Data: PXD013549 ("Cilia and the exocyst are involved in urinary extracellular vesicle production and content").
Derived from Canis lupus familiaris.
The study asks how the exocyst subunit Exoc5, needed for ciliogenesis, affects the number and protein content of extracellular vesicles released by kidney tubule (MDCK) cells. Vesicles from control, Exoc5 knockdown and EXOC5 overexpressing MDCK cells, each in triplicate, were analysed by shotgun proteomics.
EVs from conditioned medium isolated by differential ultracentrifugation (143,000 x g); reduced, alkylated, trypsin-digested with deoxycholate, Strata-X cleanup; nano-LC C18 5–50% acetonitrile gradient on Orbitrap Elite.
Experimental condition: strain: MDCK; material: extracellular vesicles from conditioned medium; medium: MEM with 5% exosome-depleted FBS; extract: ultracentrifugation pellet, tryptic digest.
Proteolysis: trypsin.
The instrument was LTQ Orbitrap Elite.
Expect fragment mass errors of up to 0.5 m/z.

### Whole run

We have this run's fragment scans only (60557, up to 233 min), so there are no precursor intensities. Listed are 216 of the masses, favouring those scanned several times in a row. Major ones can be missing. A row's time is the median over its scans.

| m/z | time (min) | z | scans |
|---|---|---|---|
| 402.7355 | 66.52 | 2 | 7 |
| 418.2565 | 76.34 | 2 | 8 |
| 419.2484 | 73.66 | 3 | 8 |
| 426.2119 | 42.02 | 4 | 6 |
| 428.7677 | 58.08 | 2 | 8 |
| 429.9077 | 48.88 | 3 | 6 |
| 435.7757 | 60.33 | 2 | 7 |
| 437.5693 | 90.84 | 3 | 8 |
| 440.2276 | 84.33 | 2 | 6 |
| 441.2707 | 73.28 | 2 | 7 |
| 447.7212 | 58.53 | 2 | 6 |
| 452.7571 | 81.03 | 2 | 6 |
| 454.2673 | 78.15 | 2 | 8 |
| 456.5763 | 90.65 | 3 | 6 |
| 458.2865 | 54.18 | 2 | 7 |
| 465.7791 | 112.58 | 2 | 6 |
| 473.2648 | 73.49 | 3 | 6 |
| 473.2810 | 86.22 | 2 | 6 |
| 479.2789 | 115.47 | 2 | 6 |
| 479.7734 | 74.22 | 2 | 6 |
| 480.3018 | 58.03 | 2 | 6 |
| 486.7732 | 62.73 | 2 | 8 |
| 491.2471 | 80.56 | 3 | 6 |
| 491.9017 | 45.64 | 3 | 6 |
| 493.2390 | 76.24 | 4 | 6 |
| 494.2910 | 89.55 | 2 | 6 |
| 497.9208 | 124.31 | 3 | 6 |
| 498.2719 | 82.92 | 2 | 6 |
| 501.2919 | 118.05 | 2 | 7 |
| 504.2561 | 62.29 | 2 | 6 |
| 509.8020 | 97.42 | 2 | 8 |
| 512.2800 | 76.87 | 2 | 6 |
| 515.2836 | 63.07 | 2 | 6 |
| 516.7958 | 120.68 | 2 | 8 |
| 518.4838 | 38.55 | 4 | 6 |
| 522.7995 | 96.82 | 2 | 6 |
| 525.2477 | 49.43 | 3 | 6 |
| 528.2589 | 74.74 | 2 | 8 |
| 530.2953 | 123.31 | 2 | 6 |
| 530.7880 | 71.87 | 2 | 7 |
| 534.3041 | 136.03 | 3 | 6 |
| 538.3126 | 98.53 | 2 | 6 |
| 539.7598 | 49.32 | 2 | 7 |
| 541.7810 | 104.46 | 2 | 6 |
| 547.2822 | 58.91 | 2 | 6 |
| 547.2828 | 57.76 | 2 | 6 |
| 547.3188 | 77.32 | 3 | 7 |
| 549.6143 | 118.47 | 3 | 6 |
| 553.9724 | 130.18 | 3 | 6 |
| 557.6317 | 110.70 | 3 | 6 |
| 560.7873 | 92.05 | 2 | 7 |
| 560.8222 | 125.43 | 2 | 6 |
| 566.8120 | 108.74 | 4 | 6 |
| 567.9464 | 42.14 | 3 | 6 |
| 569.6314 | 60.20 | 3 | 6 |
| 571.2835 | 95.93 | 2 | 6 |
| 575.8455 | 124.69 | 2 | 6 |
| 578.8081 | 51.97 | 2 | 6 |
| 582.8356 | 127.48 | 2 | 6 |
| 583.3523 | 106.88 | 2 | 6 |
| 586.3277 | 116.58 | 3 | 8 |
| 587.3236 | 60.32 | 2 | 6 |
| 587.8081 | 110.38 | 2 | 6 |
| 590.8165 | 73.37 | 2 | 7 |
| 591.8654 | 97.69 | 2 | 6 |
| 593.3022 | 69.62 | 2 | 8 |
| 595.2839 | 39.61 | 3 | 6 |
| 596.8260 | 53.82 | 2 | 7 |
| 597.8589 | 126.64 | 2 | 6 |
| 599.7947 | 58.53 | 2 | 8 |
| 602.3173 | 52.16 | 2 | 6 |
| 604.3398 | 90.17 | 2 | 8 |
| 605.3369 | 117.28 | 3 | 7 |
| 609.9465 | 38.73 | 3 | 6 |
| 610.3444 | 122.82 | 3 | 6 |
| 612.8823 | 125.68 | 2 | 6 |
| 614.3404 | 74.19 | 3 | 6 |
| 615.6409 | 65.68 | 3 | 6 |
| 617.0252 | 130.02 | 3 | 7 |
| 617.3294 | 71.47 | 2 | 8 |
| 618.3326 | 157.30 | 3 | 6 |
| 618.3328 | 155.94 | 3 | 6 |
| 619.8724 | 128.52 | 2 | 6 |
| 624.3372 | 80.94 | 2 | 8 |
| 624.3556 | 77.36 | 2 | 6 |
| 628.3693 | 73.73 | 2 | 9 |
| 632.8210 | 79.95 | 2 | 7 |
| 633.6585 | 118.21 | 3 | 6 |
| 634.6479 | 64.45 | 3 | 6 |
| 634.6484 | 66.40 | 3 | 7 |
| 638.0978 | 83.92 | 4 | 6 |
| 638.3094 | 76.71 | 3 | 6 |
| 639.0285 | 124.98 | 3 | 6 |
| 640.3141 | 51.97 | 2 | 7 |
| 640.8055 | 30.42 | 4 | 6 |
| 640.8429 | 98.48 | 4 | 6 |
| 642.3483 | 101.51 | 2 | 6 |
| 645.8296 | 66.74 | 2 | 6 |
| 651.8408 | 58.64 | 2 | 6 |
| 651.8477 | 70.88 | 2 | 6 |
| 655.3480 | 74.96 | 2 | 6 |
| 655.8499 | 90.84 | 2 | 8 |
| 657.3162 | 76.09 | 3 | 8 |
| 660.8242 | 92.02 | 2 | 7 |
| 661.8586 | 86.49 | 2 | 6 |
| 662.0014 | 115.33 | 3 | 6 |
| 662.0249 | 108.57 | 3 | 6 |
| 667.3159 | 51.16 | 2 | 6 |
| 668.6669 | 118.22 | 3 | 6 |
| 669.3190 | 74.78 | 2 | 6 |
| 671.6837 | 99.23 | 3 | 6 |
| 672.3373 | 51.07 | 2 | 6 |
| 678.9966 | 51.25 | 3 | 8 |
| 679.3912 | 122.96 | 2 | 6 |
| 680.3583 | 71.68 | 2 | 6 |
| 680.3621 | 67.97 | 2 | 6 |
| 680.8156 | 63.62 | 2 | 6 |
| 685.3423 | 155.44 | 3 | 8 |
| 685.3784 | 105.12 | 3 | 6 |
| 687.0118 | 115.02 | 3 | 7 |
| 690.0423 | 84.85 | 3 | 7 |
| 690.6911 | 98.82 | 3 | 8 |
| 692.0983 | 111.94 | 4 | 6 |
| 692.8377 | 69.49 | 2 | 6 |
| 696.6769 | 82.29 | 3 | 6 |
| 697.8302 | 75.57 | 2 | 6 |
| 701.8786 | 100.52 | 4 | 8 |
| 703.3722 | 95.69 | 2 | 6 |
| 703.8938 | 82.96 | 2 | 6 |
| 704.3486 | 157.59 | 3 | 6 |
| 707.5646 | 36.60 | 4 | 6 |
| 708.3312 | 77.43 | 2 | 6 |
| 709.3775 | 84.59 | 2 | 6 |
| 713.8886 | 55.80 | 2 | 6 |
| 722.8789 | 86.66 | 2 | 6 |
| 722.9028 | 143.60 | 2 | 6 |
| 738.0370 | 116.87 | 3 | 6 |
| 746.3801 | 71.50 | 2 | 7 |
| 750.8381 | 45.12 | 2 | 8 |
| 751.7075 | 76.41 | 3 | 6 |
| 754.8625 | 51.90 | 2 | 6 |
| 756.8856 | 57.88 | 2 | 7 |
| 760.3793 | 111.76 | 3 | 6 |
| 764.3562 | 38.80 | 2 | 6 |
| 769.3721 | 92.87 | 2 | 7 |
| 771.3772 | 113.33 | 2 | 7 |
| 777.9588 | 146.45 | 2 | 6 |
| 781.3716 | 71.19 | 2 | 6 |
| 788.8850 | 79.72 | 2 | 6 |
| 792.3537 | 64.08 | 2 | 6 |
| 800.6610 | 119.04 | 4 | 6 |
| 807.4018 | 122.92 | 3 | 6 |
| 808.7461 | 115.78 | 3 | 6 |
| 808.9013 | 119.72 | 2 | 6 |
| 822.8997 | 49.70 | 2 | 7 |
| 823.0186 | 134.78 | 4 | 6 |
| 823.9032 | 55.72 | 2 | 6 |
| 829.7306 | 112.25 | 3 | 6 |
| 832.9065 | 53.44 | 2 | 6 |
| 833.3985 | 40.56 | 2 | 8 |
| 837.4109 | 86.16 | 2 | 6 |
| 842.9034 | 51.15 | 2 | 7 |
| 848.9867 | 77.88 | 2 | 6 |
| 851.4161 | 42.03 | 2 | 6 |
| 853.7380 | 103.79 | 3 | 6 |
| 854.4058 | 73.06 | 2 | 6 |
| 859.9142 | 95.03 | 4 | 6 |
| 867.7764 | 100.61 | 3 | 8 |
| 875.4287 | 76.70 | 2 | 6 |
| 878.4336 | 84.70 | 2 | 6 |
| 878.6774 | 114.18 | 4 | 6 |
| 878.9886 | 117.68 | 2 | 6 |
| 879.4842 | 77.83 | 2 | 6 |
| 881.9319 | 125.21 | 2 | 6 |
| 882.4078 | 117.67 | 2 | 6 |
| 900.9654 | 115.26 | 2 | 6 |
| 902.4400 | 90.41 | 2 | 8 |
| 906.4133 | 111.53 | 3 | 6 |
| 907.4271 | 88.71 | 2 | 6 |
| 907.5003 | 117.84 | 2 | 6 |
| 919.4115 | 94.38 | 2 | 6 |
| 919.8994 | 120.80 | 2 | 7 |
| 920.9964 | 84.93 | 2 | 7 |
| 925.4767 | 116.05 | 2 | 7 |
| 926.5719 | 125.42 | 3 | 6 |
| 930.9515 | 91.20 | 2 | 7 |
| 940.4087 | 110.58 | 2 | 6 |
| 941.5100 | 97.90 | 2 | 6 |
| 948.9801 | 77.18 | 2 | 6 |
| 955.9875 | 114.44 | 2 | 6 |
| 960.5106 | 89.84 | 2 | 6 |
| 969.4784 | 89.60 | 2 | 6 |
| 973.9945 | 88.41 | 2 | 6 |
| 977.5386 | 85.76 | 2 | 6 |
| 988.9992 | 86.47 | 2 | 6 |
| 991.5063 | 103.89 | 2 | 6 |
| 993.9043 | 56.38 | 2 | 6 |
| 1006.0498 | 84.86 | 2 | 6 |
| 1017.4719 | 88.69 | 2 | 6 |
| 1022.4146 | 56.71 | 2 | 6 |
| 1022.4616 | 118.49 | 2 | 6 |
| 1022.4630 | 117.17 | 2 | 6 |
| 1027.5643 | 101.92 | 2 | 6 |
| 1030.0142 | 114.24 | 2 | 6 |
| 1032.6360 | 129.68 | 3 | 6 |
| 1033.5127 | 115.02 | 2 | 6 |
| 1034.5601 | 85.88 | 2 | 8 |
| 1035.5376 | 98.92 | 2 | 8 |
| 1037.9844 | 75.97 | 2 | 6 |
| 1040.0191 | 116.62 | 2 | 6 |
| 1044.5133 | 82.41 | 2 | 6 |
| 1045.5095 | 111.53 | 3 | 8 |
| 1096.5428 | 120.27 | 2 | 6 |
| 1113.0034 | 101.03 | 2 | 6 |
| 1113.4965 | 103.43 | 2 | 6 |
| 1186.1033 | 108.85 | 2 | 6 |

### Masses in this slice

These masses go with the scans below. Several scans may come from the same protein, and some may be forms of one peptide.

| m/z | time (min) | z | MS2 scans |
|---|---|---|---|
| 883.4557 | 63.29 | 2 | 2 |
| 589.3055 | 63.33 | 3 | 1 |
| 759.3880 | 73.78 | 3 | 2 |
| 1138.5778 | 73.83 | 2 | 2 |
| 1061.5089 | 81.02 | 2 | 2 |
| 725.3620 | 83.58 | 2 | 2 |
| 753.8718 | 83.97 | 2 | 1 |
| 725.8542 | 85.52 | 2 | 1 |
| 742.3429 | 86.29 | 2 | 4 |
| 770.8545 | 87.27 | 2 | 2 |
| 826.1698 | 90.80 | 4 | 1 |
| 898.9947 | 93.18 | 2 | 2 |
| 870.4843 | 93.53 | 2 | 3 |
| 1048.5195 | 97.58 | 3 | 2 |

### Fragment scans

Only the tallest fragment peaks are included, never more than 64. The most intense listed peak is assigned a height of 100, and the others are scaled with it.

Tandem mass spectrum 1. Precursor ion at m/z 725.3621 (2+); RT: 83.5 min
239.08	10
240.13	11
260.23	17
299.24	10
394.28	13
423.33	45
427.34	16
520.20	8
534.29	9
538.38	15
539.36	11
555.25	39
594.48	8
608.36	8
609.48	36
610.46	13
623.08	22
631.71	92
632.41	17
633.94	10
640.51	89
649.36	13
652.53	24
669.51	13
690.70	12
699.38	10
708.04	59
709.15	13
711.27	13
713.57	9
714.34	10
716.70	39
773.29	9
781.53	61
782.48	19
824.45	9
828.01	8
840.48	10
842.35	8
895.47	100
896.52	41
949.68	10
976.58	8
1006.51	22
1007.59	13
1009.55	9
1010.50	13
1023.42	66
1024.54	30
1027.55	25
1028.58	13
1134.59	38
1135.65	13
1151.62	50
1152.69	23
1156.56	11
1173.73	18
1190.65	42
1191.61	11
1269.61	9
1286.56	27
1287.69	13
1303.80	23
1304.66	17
Proposed peptide: GLQQQNGDWYLK
Confidence: secure
From: Ras GTPase-activating-like protein IQGAP1 (IQGAP1, A0A8C0RAA7)
Peak assignments:
- y7, 895.47
- y10++, 640.51
- y8, 1023.42
- y6, 781.53
- y9, 1151.62
- y3, 423.33
- b10, 1190.65
- y7 M+1, 896.52
- precursor-H2O++, 716.70
- b5, 555.25
- y4, 609.48
- y8 M+1, 1024.54
- b11-NH3, 1286.56
- b9, 1027.55
- b11, 1303.80
- y9 M+1, 1152.69
- y8-NH3, 1006.51
- y6 M+1, 782.48
- b11 M+1, 1304.66
- y2, 260.23
- b4, 427.34
- b5-NH3, 538.38
- b9-NH3, 1010.50
- y8-NH3 M+1, 1007.59
- b11-NH3 M+1, 1287.69
- y4 M+1, 610.46
- b9 M+1, 1028.58
- b6, 669.51
- b10 M+1, 1191.61
- b3, 299.24
- b9-H2O, 1009.55
- b8-NH3, 824.45

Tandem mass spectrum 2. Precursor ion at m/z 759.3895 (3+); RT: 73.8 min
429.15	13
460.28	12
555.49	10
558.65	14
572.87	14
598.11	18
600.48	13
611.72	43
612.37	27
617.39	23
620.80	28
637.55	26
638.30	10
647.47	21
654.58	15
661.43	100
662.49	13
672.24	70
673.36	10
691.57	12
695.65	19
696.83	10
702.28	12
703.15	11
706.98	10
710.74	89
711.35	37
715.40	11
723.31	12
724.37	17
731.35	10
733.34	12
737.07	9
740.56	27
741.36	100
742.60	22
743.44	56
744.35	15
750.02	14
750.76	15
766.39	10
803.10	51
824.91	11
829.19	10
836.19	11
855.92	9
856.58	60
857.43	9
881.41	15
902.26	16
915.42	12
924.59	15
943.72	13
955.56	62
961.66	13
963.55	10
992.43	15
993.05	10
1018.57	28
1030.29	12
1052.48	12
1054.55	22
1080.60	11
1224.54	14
Proposed peptide: SGFHQAASEHGLVVIAPDTSPR
Confidence: secure
From: S-formylglutathione hydrolase (ESD, A0A8C0P9F0)
Peak assignments:
- b13++, 661.43
- b14++, 710.74
- y6, 672.24
- y9, 955.56
- y8, 856.58
- y7, 743.44
- b16++, 803.10
- b12++, 611.72
- y10, 1054.55
- y18++, 924.59
- y7 M+1, 744.35
- y12, 1224.54
- b4, 429.15
- b10, 1052.48
- y4, 460.28
- b9, 915.42
- y16++, 824.91
- b11++, 555.49
- y19++, 993.05
- y6 M+1, 673.36
- y8 M+1, 857.43

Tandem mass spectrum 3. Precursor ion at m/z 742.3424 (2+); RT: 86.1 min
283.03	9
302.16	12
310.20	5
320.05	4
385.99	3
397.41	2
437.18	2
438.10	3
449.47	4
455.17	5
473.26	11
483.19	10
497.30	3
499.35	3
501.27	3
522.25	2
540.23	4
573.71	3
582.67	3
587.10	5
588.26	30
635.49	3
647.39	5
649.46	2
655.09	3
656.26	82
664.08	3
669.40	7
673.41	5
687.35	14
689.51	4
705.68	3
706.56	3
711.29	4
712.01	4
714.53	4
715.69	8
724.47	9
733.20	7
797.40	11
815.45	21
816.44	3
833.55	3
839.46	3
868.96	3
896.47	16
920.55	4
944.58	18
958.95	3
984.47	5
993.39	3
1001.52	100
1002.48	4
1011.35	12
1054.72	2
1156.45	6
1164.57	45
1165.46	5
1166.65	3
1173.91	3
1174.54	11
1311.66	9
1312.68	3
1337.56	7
Proposed peptide: ATFYGEQVDYYK
Confidence: secure
From: Ras GTPase-activating-like protein IQGAP1 (IQGAP1, A0A8C0RAA7)
Peak assignments:
- y8, 1001.52
- y10++, 656.26
- y9, 1164.57
- y4, 588.26
- y6, 815.45
- y7, 944.58
- b8, 896.47
- y5, 687.35
- b3-H2O, 302.16
- b9, 1011.35
- b10, 1174.54
- y3, 473.26
- b7, 797.40
- b4, 483.19
- y10, 1311.66
- b11, 1337.56
- b10-H2O, 1156.45
- y8-NH3, 984.47
- y2, 310.20
- y9 M+1, 1165.46
- b5, 540.23
- y8 M+1, 1002.48
- b3, 320.05
- y10 M+1, 1312.68
- y6 M+1, 816.44
- y8++, 501.27
- b9-H2O, 993.39
- b5-H2O, 522.25

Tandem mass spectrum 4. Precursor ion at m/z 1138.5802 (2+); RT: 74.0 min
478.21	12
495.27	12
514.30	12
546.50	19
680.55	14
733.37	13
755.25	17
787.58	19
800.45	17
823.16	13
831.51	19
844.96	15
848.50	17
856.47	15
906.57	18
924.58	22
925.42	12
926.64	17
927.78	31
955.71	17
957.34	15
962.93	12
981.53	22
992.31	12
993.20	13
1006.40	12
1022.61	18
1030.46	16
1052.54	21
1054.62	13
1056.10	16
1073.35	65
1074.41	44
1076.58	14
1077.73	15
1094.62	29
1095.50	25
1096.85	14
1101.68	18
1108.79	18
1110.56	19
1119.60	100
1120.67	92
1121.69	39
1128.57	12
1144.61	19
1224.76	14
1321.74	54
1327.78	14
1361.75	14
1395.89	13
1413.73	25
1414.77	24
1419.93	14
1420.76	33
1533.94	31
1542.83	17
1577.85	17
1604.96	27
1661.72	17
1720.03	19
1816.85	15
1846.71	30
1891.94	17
The same neutral mass as scan 2, in a different charge state and at about the same time. The peaks in common include scan 2's b10, y8, y9, y10, y12, y18++ and y19++.
Proposed peptide: SGFHQAASEHGLVVIAPDTSPR
Confidence: secure
From: S-formylglutathione hydrolase (ESD, A0A8C0P9F0)
Peak assignments:
- b13, 1321.74
- b14, 1420.76
- b15, 1533.94
- b16, 1604.96
- y18++, 924.58
- b10, 1052.54
- y17, 1720.03
- y9, 955.71
- y15, 1577.85
- y8, 856.47
- y13, 1361.75
- y12, 1224.76
- y10, 1054.62
- y19++, 993.20

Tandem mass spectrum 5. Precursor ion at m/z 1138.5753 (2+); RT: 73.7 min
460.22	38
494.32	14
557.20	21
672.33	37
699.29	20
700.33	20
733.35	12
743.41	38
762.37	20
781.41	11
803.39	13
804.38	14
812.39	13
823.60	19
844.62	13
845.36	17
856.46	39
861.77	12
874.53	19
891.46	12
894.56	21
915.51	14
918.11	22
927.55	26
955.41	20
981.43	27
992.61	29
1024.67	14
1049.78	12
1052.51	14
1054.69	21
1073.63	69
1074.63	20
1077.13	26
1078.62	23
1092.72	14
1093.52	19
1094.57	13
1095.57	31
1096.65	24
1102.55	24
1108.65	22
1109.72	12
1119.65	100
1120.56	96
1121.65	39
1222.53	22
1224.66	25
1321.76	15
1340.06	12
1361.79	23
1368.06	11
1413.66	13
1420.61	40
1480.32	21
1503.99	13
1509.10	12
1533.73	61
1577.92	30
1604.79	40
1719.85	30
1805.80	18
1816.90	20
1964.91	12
The same precursor as scan 4 and at about the same time. Shared peaks include scan 4's b16, y8, y9, y10, y12, y13, y15 and y17.
Proposed peptide: SGFHQAASEHGLVVIAPDTSPR
Confidence: secure
From: S-formylglutathione hydrolase (ESD, A0A8C0P9F0)
Peak assignments:
- b15, 1533.73
- b16, 1604.79
- b14, 1420.61
- y8, 856.46
- y4, 460.22
- y7, 743.41
- y6, 672.33
- y17, 1719.85
- y15, 1577.92
- y12, 1224.66
- y13, 1361.79
- b12, 1222.53
- b5, 557.20
- y10, 1054.69
- b18, 1816.90
- y9, 955.41
- b7, 699.29
- b9 or y18-H2O++, 915.51
- b10, 1052.51

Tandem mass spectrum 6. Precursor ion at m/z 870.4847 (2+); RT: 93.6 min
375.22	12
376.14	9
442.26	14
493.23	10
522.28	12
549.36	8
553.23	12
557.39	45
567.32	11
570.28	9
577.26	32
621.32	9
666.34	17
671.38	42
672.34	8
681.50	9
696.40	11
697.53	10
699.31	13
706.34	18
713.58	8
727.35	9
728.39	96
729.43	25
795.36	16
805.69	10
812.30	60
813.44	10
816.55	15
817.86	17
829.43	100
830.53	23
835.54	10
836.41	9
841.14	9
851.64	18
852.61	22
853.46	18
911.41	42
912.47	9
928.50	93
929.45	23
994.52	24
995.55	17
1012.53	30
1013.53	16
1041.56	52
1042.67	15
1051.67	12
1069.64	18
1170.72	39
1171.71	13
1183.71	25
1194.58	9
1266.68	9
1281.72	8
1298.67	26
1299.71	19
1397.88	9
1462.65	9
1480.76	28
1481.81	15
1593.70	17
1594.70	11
Proposed peptide: VDQVQEIVTGNPTVIK
Confidence: secure
From: Ras GTPase-activating-like protein IQGAP1 (IQGAP1, A0A8C0RAA7)
Peak assignments:
- y8, 829.43
- y7, 728.39
- y9, 928.50
- b7, 812.30
- y10, 1041.56
- y5, 557.39
- y6, 671.38
- b8, 911.41
- y11, 1170.72
- b9, 1012.53
- b14, 1480.76
- y12, 1298.67
- y7 M+1, 729.43
- b11, 1183.71
- b9-H2O, 994.52
- y9 M+1, 929.45
- y8 M+1, 830.53
- y12 M+1, 1299.71
- b10, 1069.64
- b15, 1593.70
- b9-H2O M+1, 995.55
- b9 M+1, 1013.53
- b7-NH3, 795.36
- b14 M+1, 1481.81
- y10 M+1, 1042.67
- b4 or y4-H2O, 442.26
- b6, 699.31
- y11 M+1, 1171.71
- b5-NH3, 553.23
- b15 M+1, 1594.70
- b7 M+1, 813.44
- b14-H2O, 1462.65
- y13, 1397.88
- b8 M+1, 912.47
- b5, 570.28
- y6 M+1, 672.34
- y12-NH3, 1281.72

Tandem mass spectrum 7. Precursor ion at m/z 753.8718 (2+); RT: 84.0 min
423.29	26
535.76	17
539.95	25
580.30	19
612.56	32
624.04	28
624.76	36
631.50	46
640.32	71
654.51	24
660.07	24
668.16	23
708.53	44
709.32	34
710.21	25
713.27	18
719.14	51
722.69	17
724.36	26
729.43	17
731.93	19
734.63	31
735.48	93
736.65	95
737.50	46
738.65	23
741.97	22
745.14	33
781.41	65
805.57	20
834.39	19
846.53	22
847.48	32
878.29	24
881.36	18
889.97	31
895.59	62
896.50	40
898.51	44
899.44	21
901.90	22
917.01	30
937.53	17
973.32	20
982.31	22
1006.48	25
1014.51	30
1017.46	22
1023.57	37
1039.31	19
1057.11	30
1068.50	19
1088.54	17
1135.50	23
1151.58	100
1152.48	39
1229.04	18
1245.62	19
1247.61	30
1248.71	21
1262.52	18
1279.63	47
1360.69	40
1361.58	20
Relative to scan 1, this peptide measures about 57.02 Da heavier. Shared peaks include that scan's y3, y6, y7, y8, y9 and y10++. Shifted by that mass: that scan's b10 to 1247.61, b11 to 1360.69.
Proposed peptide: [Carbamidomethyl]-GLQQQNGDWYLK
Confidence: uncertain
From: Ras GTPase-activating-like protein IQGAP1 (IQGAP1, A0A8C0RAA7), if the peptide is right
Peak assignments:
- y9, 1151.58
- y10++, 640.32
- y6, 781.41
- y7, 895.59
- y10, 1279.63
- b8, 898.51
- b11, 1360.69
- y7 M+1, 896.50
- y9 M+1, 1152.48
- y8, 1023.57
- precursor-H2O++, 745.14
- b10, 1247.61
- y5, 724.36
- y3, 423.29
- y8-NH3, 1006.48
- b8 M+1, 899.44
- b10 M+1, 1248.71
- b11 M+1, 1361.58
- b8-NH3, 881.36

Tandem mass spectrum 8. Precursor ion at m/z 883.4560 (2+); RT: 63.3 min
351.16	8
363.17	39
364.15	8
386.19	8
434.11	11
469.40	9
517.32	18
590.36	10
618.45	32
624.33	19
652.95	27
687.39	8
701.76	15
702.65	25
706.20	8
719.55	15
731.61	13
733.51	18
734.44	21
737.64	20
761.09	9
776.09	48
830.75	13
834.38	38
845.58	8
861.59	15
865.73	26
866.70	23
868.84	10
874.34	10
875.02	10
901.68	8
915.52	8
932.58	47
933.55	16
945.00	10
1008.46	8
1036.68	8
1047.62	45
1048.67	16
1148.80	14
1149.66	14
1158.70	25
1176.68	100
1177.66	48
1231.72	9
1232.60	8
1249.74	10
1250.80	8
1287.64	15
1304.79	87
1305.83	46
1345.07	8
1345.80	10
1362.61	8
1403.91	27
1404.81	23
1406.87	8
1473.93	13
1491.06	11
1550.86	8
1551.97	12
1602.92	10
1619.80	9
Proposed peptide: SQFVKEDSNLTLQEK
Confidence: secure
From: Ras GTPase-activating-like protein IQGAP1 (IQGAP1, A0A8C0RAA7)
Peak assignments:
- y10, 1176.68
- y11, 1304.79
- y13++, 776.09
- y10 M+1, 1177.66
- y8, 932.58
- y11 M+1, 1305.83
- y9, 1047.62
- b3, 363.17
- b7, 834.38
- y5, 618.45
- y11++, 652.95
- y12, 1403.91
- y12++, 702.65
- y12 M+1, 1404.81
- y4, 517.32
- y9 M+1, 1048.67
- y8 M+1, 933.55
- b6, 719.55
- y6, 731.61
- b11, 1249.74
- b14-NH3, 1602.92
- precursor-H2O++, 874.34
- b5, 590.36
- b12-NH3, 1345.80
- b11-H2O, 1231.72
- b14, 1619.80
- y13, 1550.86
- y3-H2O, 386.19
- b11-H2O M+1, 1232.60
- b11 M+1, 1250.80
- y7, 845.58
- b3 M+1, 364.15
- y8-NH3, 915.52
- b12, 1362.61

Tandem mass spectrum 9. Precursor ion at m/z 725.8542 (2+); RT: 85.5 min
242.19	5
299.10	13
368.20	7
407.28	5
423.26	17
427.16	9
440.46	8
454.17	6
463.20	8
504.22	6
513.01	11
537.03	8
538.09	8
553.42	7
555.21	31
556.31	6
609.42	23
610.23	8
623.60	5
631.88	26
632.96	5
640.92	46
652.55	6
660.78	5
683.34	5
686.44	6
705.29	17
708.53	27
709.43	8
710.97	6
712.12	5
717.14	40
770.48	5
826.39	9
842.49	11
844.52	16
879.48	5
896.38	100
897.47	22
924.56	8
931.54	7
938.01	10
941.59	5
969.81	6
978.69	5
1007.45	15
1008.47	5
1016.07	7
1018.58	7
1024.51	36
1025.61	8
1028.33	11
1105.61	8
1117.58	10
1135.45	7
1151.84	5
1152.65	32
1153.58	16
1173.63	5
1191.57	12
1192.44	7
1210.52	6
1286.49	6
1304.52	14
Relative to scan 1, the neutral mass is about 0.98 Da heavier. Recurring here: that scan's b3, b4, b5, y3, y4 and y10++.
Proposed peptide: GLQQQN[Deamidated]GDWYLK
Confidence: probable
From: Ras GTPase-activating-like protein IQGAP1 (IQGAP1, A0A8C0RAA7)
Peak assignments:
- y7, 896.38
- y10++, 640.92
- precursor-H2O++, 717.14
- y8, 1024.51
- y9, 1152.65
- b5, 555.21
- y10-H2O++, 631.88
- y4, 609.42
- y7 M+1, 897.47
- y3, 423.26
- y9 M+1, 1153.58
- y8-NH3, 1007.45
- b11, 1304.52
- b3, 299.10
- b10, 1191.57
- b9, 1028.33
- y8++, 513.01
- b8, 842.49
- b4, 427.16
- y4 M+1, 610.23
- y8 M+1, 1025.61
- y9-NH3, 1135.45
- b10 M+1, 1192.44
- b11-H2O, 1286.49
- b5 M+1, 556.31
- y2-H2O, 242.19
- b10-H2O, 1173.63
- y8-NH3 M+1, 1008.47
- y7-NH3, 879.48

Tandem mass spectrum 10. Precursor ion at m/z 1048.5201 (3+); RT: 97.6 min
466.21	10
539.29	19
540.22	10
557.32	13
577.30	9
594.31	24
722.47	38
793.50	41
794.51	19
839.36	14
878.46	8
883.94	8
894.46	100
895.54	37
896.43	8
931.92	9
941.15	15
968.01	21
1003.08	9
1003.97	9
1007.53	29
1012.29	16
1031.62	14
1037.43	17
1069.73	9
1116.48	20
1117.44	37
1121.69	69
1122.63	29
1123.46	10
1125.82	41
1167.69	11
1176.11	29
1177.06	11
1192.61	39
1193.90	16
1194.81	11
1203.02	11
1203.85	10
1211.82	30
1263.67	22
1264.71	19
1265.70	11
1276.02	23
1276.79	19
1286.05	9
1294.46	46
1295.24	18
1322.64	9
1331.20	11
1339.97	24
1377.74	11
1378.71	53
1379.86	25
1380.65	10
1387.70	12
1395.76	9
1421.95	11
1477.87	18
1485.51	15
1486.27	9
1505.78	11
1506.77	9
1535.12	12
Proposed peptide: QGGQADPLQKEELQSGVDAANITAQQYQR
Confidence: secure
From: Ras GTPase-activating-like protein IQGAP1 (IQGAP1, A0A8C0RAA7)
Peak assignments:
- y7, 894.46
- y9, 1121.69
- y12, 1378.71
- y23++, 1294.46
- b22++, 1125.82
- y6, 793.50
- y10, 1192.61
- y5, 722.47
- b24++, 1211.82
- b23++, 1176.11
- y9 M+1, 1122.63
- y8, 1007.53
- y12 M+1, 1379.86
- y4, 594.31
- b26++, 1339.97
- y11, 1263.67
- y11 M+1, 1264.71
- y6 M+1, 794.51
- b6-H2O, 539.29
- y13, 1477.87
- b20++, 1012.29
- b18++, 941.15
- b28++, 1485.51
- b6, 557.32
- y3, 466.21
- b20-H2O++, 1003.08
- y17++ or b18-H2O++, 931.92
- b9-NH3, 878.46

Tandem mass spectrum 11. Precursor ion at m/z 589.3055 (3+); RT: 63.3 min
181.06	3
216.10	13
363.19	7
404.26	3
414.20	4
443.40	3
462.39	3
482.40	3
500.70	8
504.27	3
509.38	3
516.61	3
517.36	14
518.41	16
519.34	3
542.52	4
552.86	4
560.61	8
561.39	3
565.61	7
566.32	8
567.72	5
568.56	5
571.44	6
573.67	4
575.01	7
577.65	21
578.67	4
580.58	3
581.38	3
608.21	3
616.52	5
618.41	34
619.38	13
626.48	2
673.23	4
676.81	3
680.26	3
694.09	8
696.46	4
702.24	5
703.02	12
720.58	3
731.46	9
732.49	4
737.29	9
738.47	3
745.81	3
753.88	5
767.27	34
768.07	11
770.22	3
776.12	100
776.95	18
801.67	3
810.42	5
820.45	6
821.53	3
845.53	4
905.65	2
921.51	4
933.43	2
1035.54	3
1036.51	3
The same neutral mass as scan 8, at another charge and at about the same time. Shared peaks include scan 8's b3, y4, y5, y6, y7 and y13++.
Proposed peptide: SQFVKEDSNLTLQEK
Confidence: secure
From: Ras GTPase-activating-like protein IQGAP1 (IQGAP1, A0A8C0RAA7)
Peak assignments:
- y13++, 776.12
- y5, 618.41
- y13-H2O++ or y13-NH3++, 767.27
- b9++, 518.41
- y4, 517.36
- y5 M+1, 619.38
- b2, 216.10
- y6, 731.46
- b13-H2O++ or b13-NH3++, 737.29
- y14+++, 560.61
- b10++, 575.01
- b3, 363.19
- b14++, 810.42
- b8, 921.51
- y6 M+1, 732.49
- y7, 845.53
- b4, 462.39
- b9, 1035.54
- y3, 404.26

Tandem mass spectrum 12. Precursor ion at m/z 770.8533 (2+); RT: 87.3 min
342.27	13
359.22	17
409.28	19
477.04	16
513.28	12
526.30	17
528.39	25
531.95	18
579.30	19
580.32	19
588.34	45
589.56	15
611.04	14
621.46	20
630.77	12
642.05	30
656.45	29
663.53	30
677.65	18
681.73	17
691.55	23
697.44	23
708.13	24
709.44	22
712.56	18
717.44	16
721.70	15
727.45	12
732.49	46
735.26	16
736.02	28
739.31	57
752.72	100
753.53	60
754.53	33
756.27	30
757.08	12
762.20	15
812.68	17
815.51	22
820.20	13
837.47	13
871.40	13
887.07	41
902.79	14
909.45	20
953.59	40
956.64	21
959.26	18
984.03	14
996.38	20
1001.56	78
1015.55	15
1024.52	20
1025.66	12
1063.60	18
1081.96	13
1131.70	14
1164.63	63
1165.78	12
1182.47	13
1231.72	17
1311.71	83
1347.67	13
Proposed peptide: unassigned

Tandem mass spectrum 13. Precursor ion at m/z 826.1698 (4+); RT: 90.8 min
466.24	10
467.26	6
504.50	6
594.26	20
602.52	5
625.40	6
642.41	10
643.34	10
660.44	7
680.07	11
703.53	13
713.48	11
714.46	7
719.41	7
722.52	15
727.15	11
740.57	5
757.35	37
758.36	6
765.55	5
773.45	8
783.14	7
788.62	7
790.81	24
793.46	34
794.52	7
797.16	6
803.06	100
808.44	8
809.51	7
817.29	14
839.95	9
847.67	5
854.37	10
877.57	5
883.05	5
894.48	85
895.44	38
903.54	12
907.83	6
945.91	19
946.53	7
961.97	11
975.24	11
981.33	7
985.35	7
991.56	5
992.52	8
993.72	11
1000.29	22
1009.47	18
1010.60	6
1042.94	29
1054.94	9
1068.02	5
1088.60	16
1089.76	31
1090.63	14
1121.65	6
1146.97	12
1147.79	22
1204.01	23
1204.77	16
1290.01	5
Proposed peptide: RQGGQADPLQKEELQSGVDAANITAQQYQR via the M+2 peak
Confidence: probable
From: Ras GTPase-activating-like protein IQGAP1 (IQGAP1, A0A8C0RAA7)
Peak assignments:
- b23+++, 803.06
- y7, 894.48
- y7 M+1, 895.44
- y6, 793.46
- b21++, 1089.76
- b23++, 1204.01
- y4, 594.26
- y5, 722.52
- b20+++, 703.53
- b22++, 1146.97
- b18++ or y26-H2O+++, 961.97
- b19+++, 680.07
- b7, 713.48
- y3, 466.24
- b15++, 839.95
- b20++, 1054.94
- b13++, 719.41
- y6 M+1, 794.52
- b7 M+1, 714.46
- y8++, 504.50
- y9, 1121.65

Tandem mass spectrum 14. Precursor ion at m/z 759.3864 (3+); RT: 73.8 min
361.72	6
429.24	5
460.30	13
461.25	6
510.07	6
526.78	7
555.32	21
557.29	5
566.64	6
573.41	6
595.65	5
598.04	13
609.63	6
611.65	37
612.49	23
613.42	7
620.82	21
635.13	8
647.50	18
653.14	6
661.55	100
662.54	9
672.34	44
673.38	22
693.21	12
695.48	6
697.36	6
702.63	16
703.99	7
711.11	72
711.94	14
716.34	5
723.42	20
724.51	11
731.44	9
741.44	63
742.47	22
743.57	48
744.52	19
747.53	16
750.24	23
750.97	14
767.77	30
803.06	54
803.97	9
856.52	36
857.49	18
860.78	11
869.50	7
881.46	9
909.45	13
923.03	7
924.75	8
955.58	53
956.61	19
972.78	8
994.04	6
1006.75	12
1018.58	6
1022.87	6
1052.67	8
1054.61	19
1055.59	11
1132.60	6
The same neutral mass as scan 5, at another charge and at about the same time. Recurring here: that scan's y4, y6, y7, y8, y9 and y10.
Proposed peptide: SGFHQAASEHGLVVIAPDTSPR
Confidence: probable
From: S-formylglutathione hydrolase (ESD, A0A8C0P9F0)
Peak assignments:
- b13++, 661.55
- b14++, 711.11
- b16++, 803.06
- y9, 955.58
- y7, 743.57
- y6, 672.34
- b12++, 611.65
- y8, 856.52
- b15++, 767.77
- y6 M+1, 673.38
- b11++, 555.32
- y10, 1054.61
- y7 M+1, 744.52
- y9 M+1, 956.61
- y8 M+1, 857.49
- y4, 460.30
- b18++, 909.45
- y10 M+1, 1055.59
- y17++, 860.78
- y18++, 924.75
- y4 M+1, 461.25
- b20-H2O++, 994.04
- b4, 429.24

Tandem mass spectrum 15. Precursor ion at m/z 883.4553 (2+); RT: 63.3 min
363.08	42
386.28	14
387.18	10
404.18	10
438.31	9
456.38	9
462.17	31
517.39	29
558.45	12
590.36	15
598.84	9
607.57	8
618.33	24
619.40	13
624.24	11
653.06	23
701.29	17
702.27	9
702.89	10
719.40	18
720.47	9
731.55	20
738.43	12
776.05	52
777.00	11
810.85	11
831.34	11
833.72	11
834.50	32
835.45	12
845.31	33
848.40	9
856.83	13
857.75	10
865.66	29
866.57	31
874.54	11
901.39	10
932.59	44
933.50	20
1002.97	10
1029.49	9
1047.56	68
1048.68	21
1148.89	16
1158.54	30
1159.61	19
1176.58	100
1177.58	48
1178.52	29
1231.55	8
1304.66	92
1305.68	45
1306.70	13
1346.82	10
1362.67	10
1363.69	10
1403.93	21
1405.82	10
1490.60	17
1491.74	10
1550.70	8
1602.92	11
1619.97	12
Same neutral mass as scan 11, at another charge and at about the same time. The peaks in common include that scan's b3, b4, y3, y4, y5, y6, y7 and y13++.
Proposed peptide: SQFVKEDSNLTLQEK
Confidence: secure
From: Ras GTPase-activating-like protein IQGAP1 (IQGAP1, A0A8C0RAA7)
Peak assignments:
- y10, 1176.58
- y11, 1304.66
- y9, 1047.56
- y13++, 776.05
- y10 M+1, 1177.58
- y11 M+1, 1305.68
- y8, 932.59
- b3, 363.08
- y7, 845.31
- b7, 834.50
- b4, 462.17
- y4, 517.39
- y5, 618.33
- y11++, 653.06
- y12, 1403.93
- y9 M+1, 1048.68
- y8 M+1, 933.50
- y6, 731.55
- b6, 719.40
- b6-H2O, 701.29
- b13, 1490.60
- b5, 590.36
- y3-H2O, 386.28
- b14, 1619.97
- b7 M+1, 835.45
- b14-NH3, 1602.92
- precursor-H2O++, 874.54
- y3, 404.18
- b12 M+1, 1363.69
- b12, 1362.67
- b13 M+1, 1491.74
- b6 M+1, 720.47
- y9-H2O, 1029.49
- y13, 1550.70
- b11-H2O, 1231.55

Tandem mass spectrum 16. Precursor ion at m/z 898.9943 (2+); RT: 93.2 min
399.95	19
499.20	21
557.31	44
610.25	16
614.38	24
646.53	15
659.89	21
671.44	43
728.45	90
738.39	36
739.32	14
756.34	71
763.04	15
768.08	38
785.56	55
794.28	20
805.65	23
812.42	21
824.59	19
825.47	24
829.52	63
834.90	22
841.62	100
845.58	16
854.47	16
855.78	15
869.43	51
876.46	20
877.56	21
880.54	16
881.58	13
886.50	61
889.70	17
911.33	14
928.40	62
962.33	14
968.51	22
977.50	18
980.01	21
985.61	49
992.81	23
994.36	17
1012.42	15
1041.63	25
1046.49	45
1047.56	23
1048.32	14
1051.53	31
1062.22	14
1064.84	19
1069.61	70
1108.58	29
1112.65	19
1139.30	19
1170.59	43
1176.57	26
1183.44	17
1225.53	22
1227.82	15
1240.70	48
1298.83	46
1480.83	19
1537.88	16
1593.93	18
Proposed peptide: [Carbamidomethyl]-VDQVQEIVTGNPTVIK
Confidence: uncertain
Competing matches: VD[Carbamidomethyl]QVQEIVTGNPTVIK (outside chance)
From: Ras GTPase-activating-like protein IQGAP1 (IQGAP1, A0A8C0RAA7), if the peptide is right
Peak assignments for the leading candidate:
- y7, 728.45
- b6, 756.34
- b9, 1069.61
- y8, 829.52
- y9, 928.40
- b7, 869.43
- b11, 1240.70
- y12, 1298.83
- y5, 557.31
- y6, 671.44
- y11, 1170.59
- b6-H2O, 738.39
- b9-H2O, 1051.53
- b10-H2O, 1108.58
- y10, 1041.63
- b8, 968.51
- b4, 499.20
- b14, 1537.88
- b5-NH3, 610.25

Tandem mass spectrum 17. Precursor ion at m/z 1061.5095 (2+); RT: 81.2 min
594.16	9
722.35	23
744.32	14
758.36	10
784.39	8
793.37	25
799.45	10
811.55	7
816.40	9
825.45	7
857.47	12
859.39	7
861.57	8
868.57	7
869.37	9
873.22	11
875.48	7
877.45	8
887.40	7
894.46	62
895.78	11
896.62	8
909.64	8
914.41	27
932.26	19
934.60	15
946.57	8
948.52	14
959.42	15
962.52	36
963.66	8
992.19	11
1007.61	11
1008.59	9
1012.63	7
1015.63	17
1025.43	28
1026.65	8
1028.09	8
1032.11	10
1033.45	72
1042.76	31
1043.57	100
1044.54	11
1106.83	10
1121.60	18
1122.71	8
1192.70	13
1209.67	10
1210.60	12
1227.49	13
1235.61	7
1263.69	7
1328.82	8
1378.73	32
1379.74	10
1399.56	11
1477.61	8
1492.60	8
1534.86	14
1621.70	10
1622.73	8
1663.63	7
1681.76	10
Proposed peptide: EELQ[Deamidated]SGVDAANITAQQYQR
Confidence: uncertain
Competing matches: EELQSGVDAANITAQQYQR via the M+1 peak (uncertain)
From: Ras GTPase-activating-like protein IQGAP1 (IQGAP1, A0A8C0RAA7)
Peak assignments for the leading candidate:
- y7, 894.46
- y12, 1378.73
- y6, 793.37
- y5, 722.35
- y9, 1121.60
- y14, 1534.86
- b7, 744.32
- y10, 1192.70
- b12-H2O, 1210.60
- y8, 1007.61
- y12 M+1, 1379.74
- y15, 1621.70
- y8 M+1, 1008.59
- y15 M+1, 1622.73
- y13, 1477.61
- y7-NH3, 877.45
- y9 M+1, 1122.71
- y15++, 811.55
- b8, 859.39
- y11, 1263.69

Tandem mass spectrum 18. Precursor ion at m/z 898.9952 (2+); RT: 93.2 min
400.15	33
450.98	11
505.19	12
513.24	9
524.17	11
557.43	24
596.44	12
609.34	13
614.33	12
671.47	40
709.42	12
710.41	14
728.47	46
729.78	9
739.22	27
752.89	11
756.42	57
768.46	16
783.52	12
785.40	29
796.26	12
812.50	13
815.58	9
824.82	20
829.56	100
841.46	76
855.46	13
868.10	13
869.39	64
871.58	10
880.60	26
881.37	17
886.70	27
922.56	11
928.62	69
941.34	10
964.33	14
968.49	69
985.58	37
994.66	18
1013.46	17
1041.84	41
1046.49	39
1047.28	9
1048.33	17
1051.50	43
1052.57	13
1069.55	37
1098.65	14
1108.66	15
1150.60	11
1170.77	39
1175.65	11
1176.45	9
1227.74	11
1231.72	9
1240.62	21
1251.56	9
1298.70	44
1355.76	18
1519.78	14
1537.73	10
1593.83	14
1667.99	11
Proposed peptide: [Carbamidomethyl]-VDQVQEIVTGNPTVIK
Confidence: uncertain
Competing matches: VD[Carbamidomethyl]QVQEIVTGNPTVIK (outside chance)
From: Ras GTPase-activating-like protein IQGAP1 (IQGAP1, A0A8C0RAA7), if the peptide is right
Peak assignments for the leading candidate:
- y8, 829.56
- a7, 841.46
- y9, 928.62
- b8, 968.49
- b7, 869.39
- b6, 756.42
- y7, 728.47
- y12, 1298.70
- b9-H2O, 1051.50
- y10, 1041.84
- y6, 671.47
- y11, 1170.77
- b9, 1069.55
- b3, 400.15
- y5, 557.43
- b11, 1240.62
- b10-H2O, 1108.66
- y7-H2O, 710.41
- a10, 1098.65
- b14-H2O, 1519.78
- b5-H2O, 609.34
- b14, 1537.73

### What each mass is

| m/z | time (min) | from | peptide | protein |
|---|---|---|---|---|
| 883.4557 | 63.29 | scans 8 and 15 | SQFVKEDSNLTLQEK | IQGAP1 |
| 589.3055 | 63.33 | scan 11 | SQFVKEDSNLTLQEK | IQGAP1 |
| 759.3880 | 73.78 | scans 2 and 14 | SGFHQAASEHGLVVIAPDTSPR | ESD |
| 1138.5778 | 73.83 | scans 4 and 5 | SGFHQAASEHGLVVIAPDTSPR | ESD |
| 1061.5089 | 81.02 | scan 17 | EELQ[Deamidated]SGVDAANITAQQYQR (uncertain) | IQGAP1 |
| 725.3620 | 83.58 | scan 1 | GLQQQNGDWYLK | IQGAP1 |
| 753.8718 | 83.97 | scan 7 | [Carbamidomethyl]-GLQQQNGDWYLK (uncertain) | IQGAP1, if the peptide is right |
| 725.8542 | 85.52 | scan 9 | GLQQQN[Deamidated]GDWYLK | IQGAP1 |
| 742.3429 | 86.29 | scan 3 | ATFYGEQVDYYK | IQGAP1 |
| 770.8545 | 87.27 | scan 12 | not assigned | - |
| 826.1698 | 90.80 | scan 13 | RQGGQADPLQKEELQSGVDAANITAQQYQR via the M+2 peak | IQGAP1 |
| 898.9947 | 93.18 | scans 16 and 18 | [Carbamidomethyl]-VDQVQEIVTGNPTVIK (only a guess) | IQGAP1, if the peptide is right |
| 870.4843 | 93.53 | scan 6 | VDQVQEIVTGNPTVIK | IQGAP1 |
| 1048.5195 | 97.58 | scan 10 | QGGQADPLQKEELQSGVDAANITAQQYQR | IQGAP1 |

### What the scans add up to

- Scans 1, 3, 6, 8, 9, 10, 11, 13, 15 and 17: 7 peptides of Ras GTPase-activating-like protein IQGAP1 (IQGAP1, A0A8C0RAA7). These scans cover residues 337-348, 358-387, 1038-1053, 1441-1455 and 1517-1528 of its 1657 residues. Scans 7, 16 and 18 may belong here too.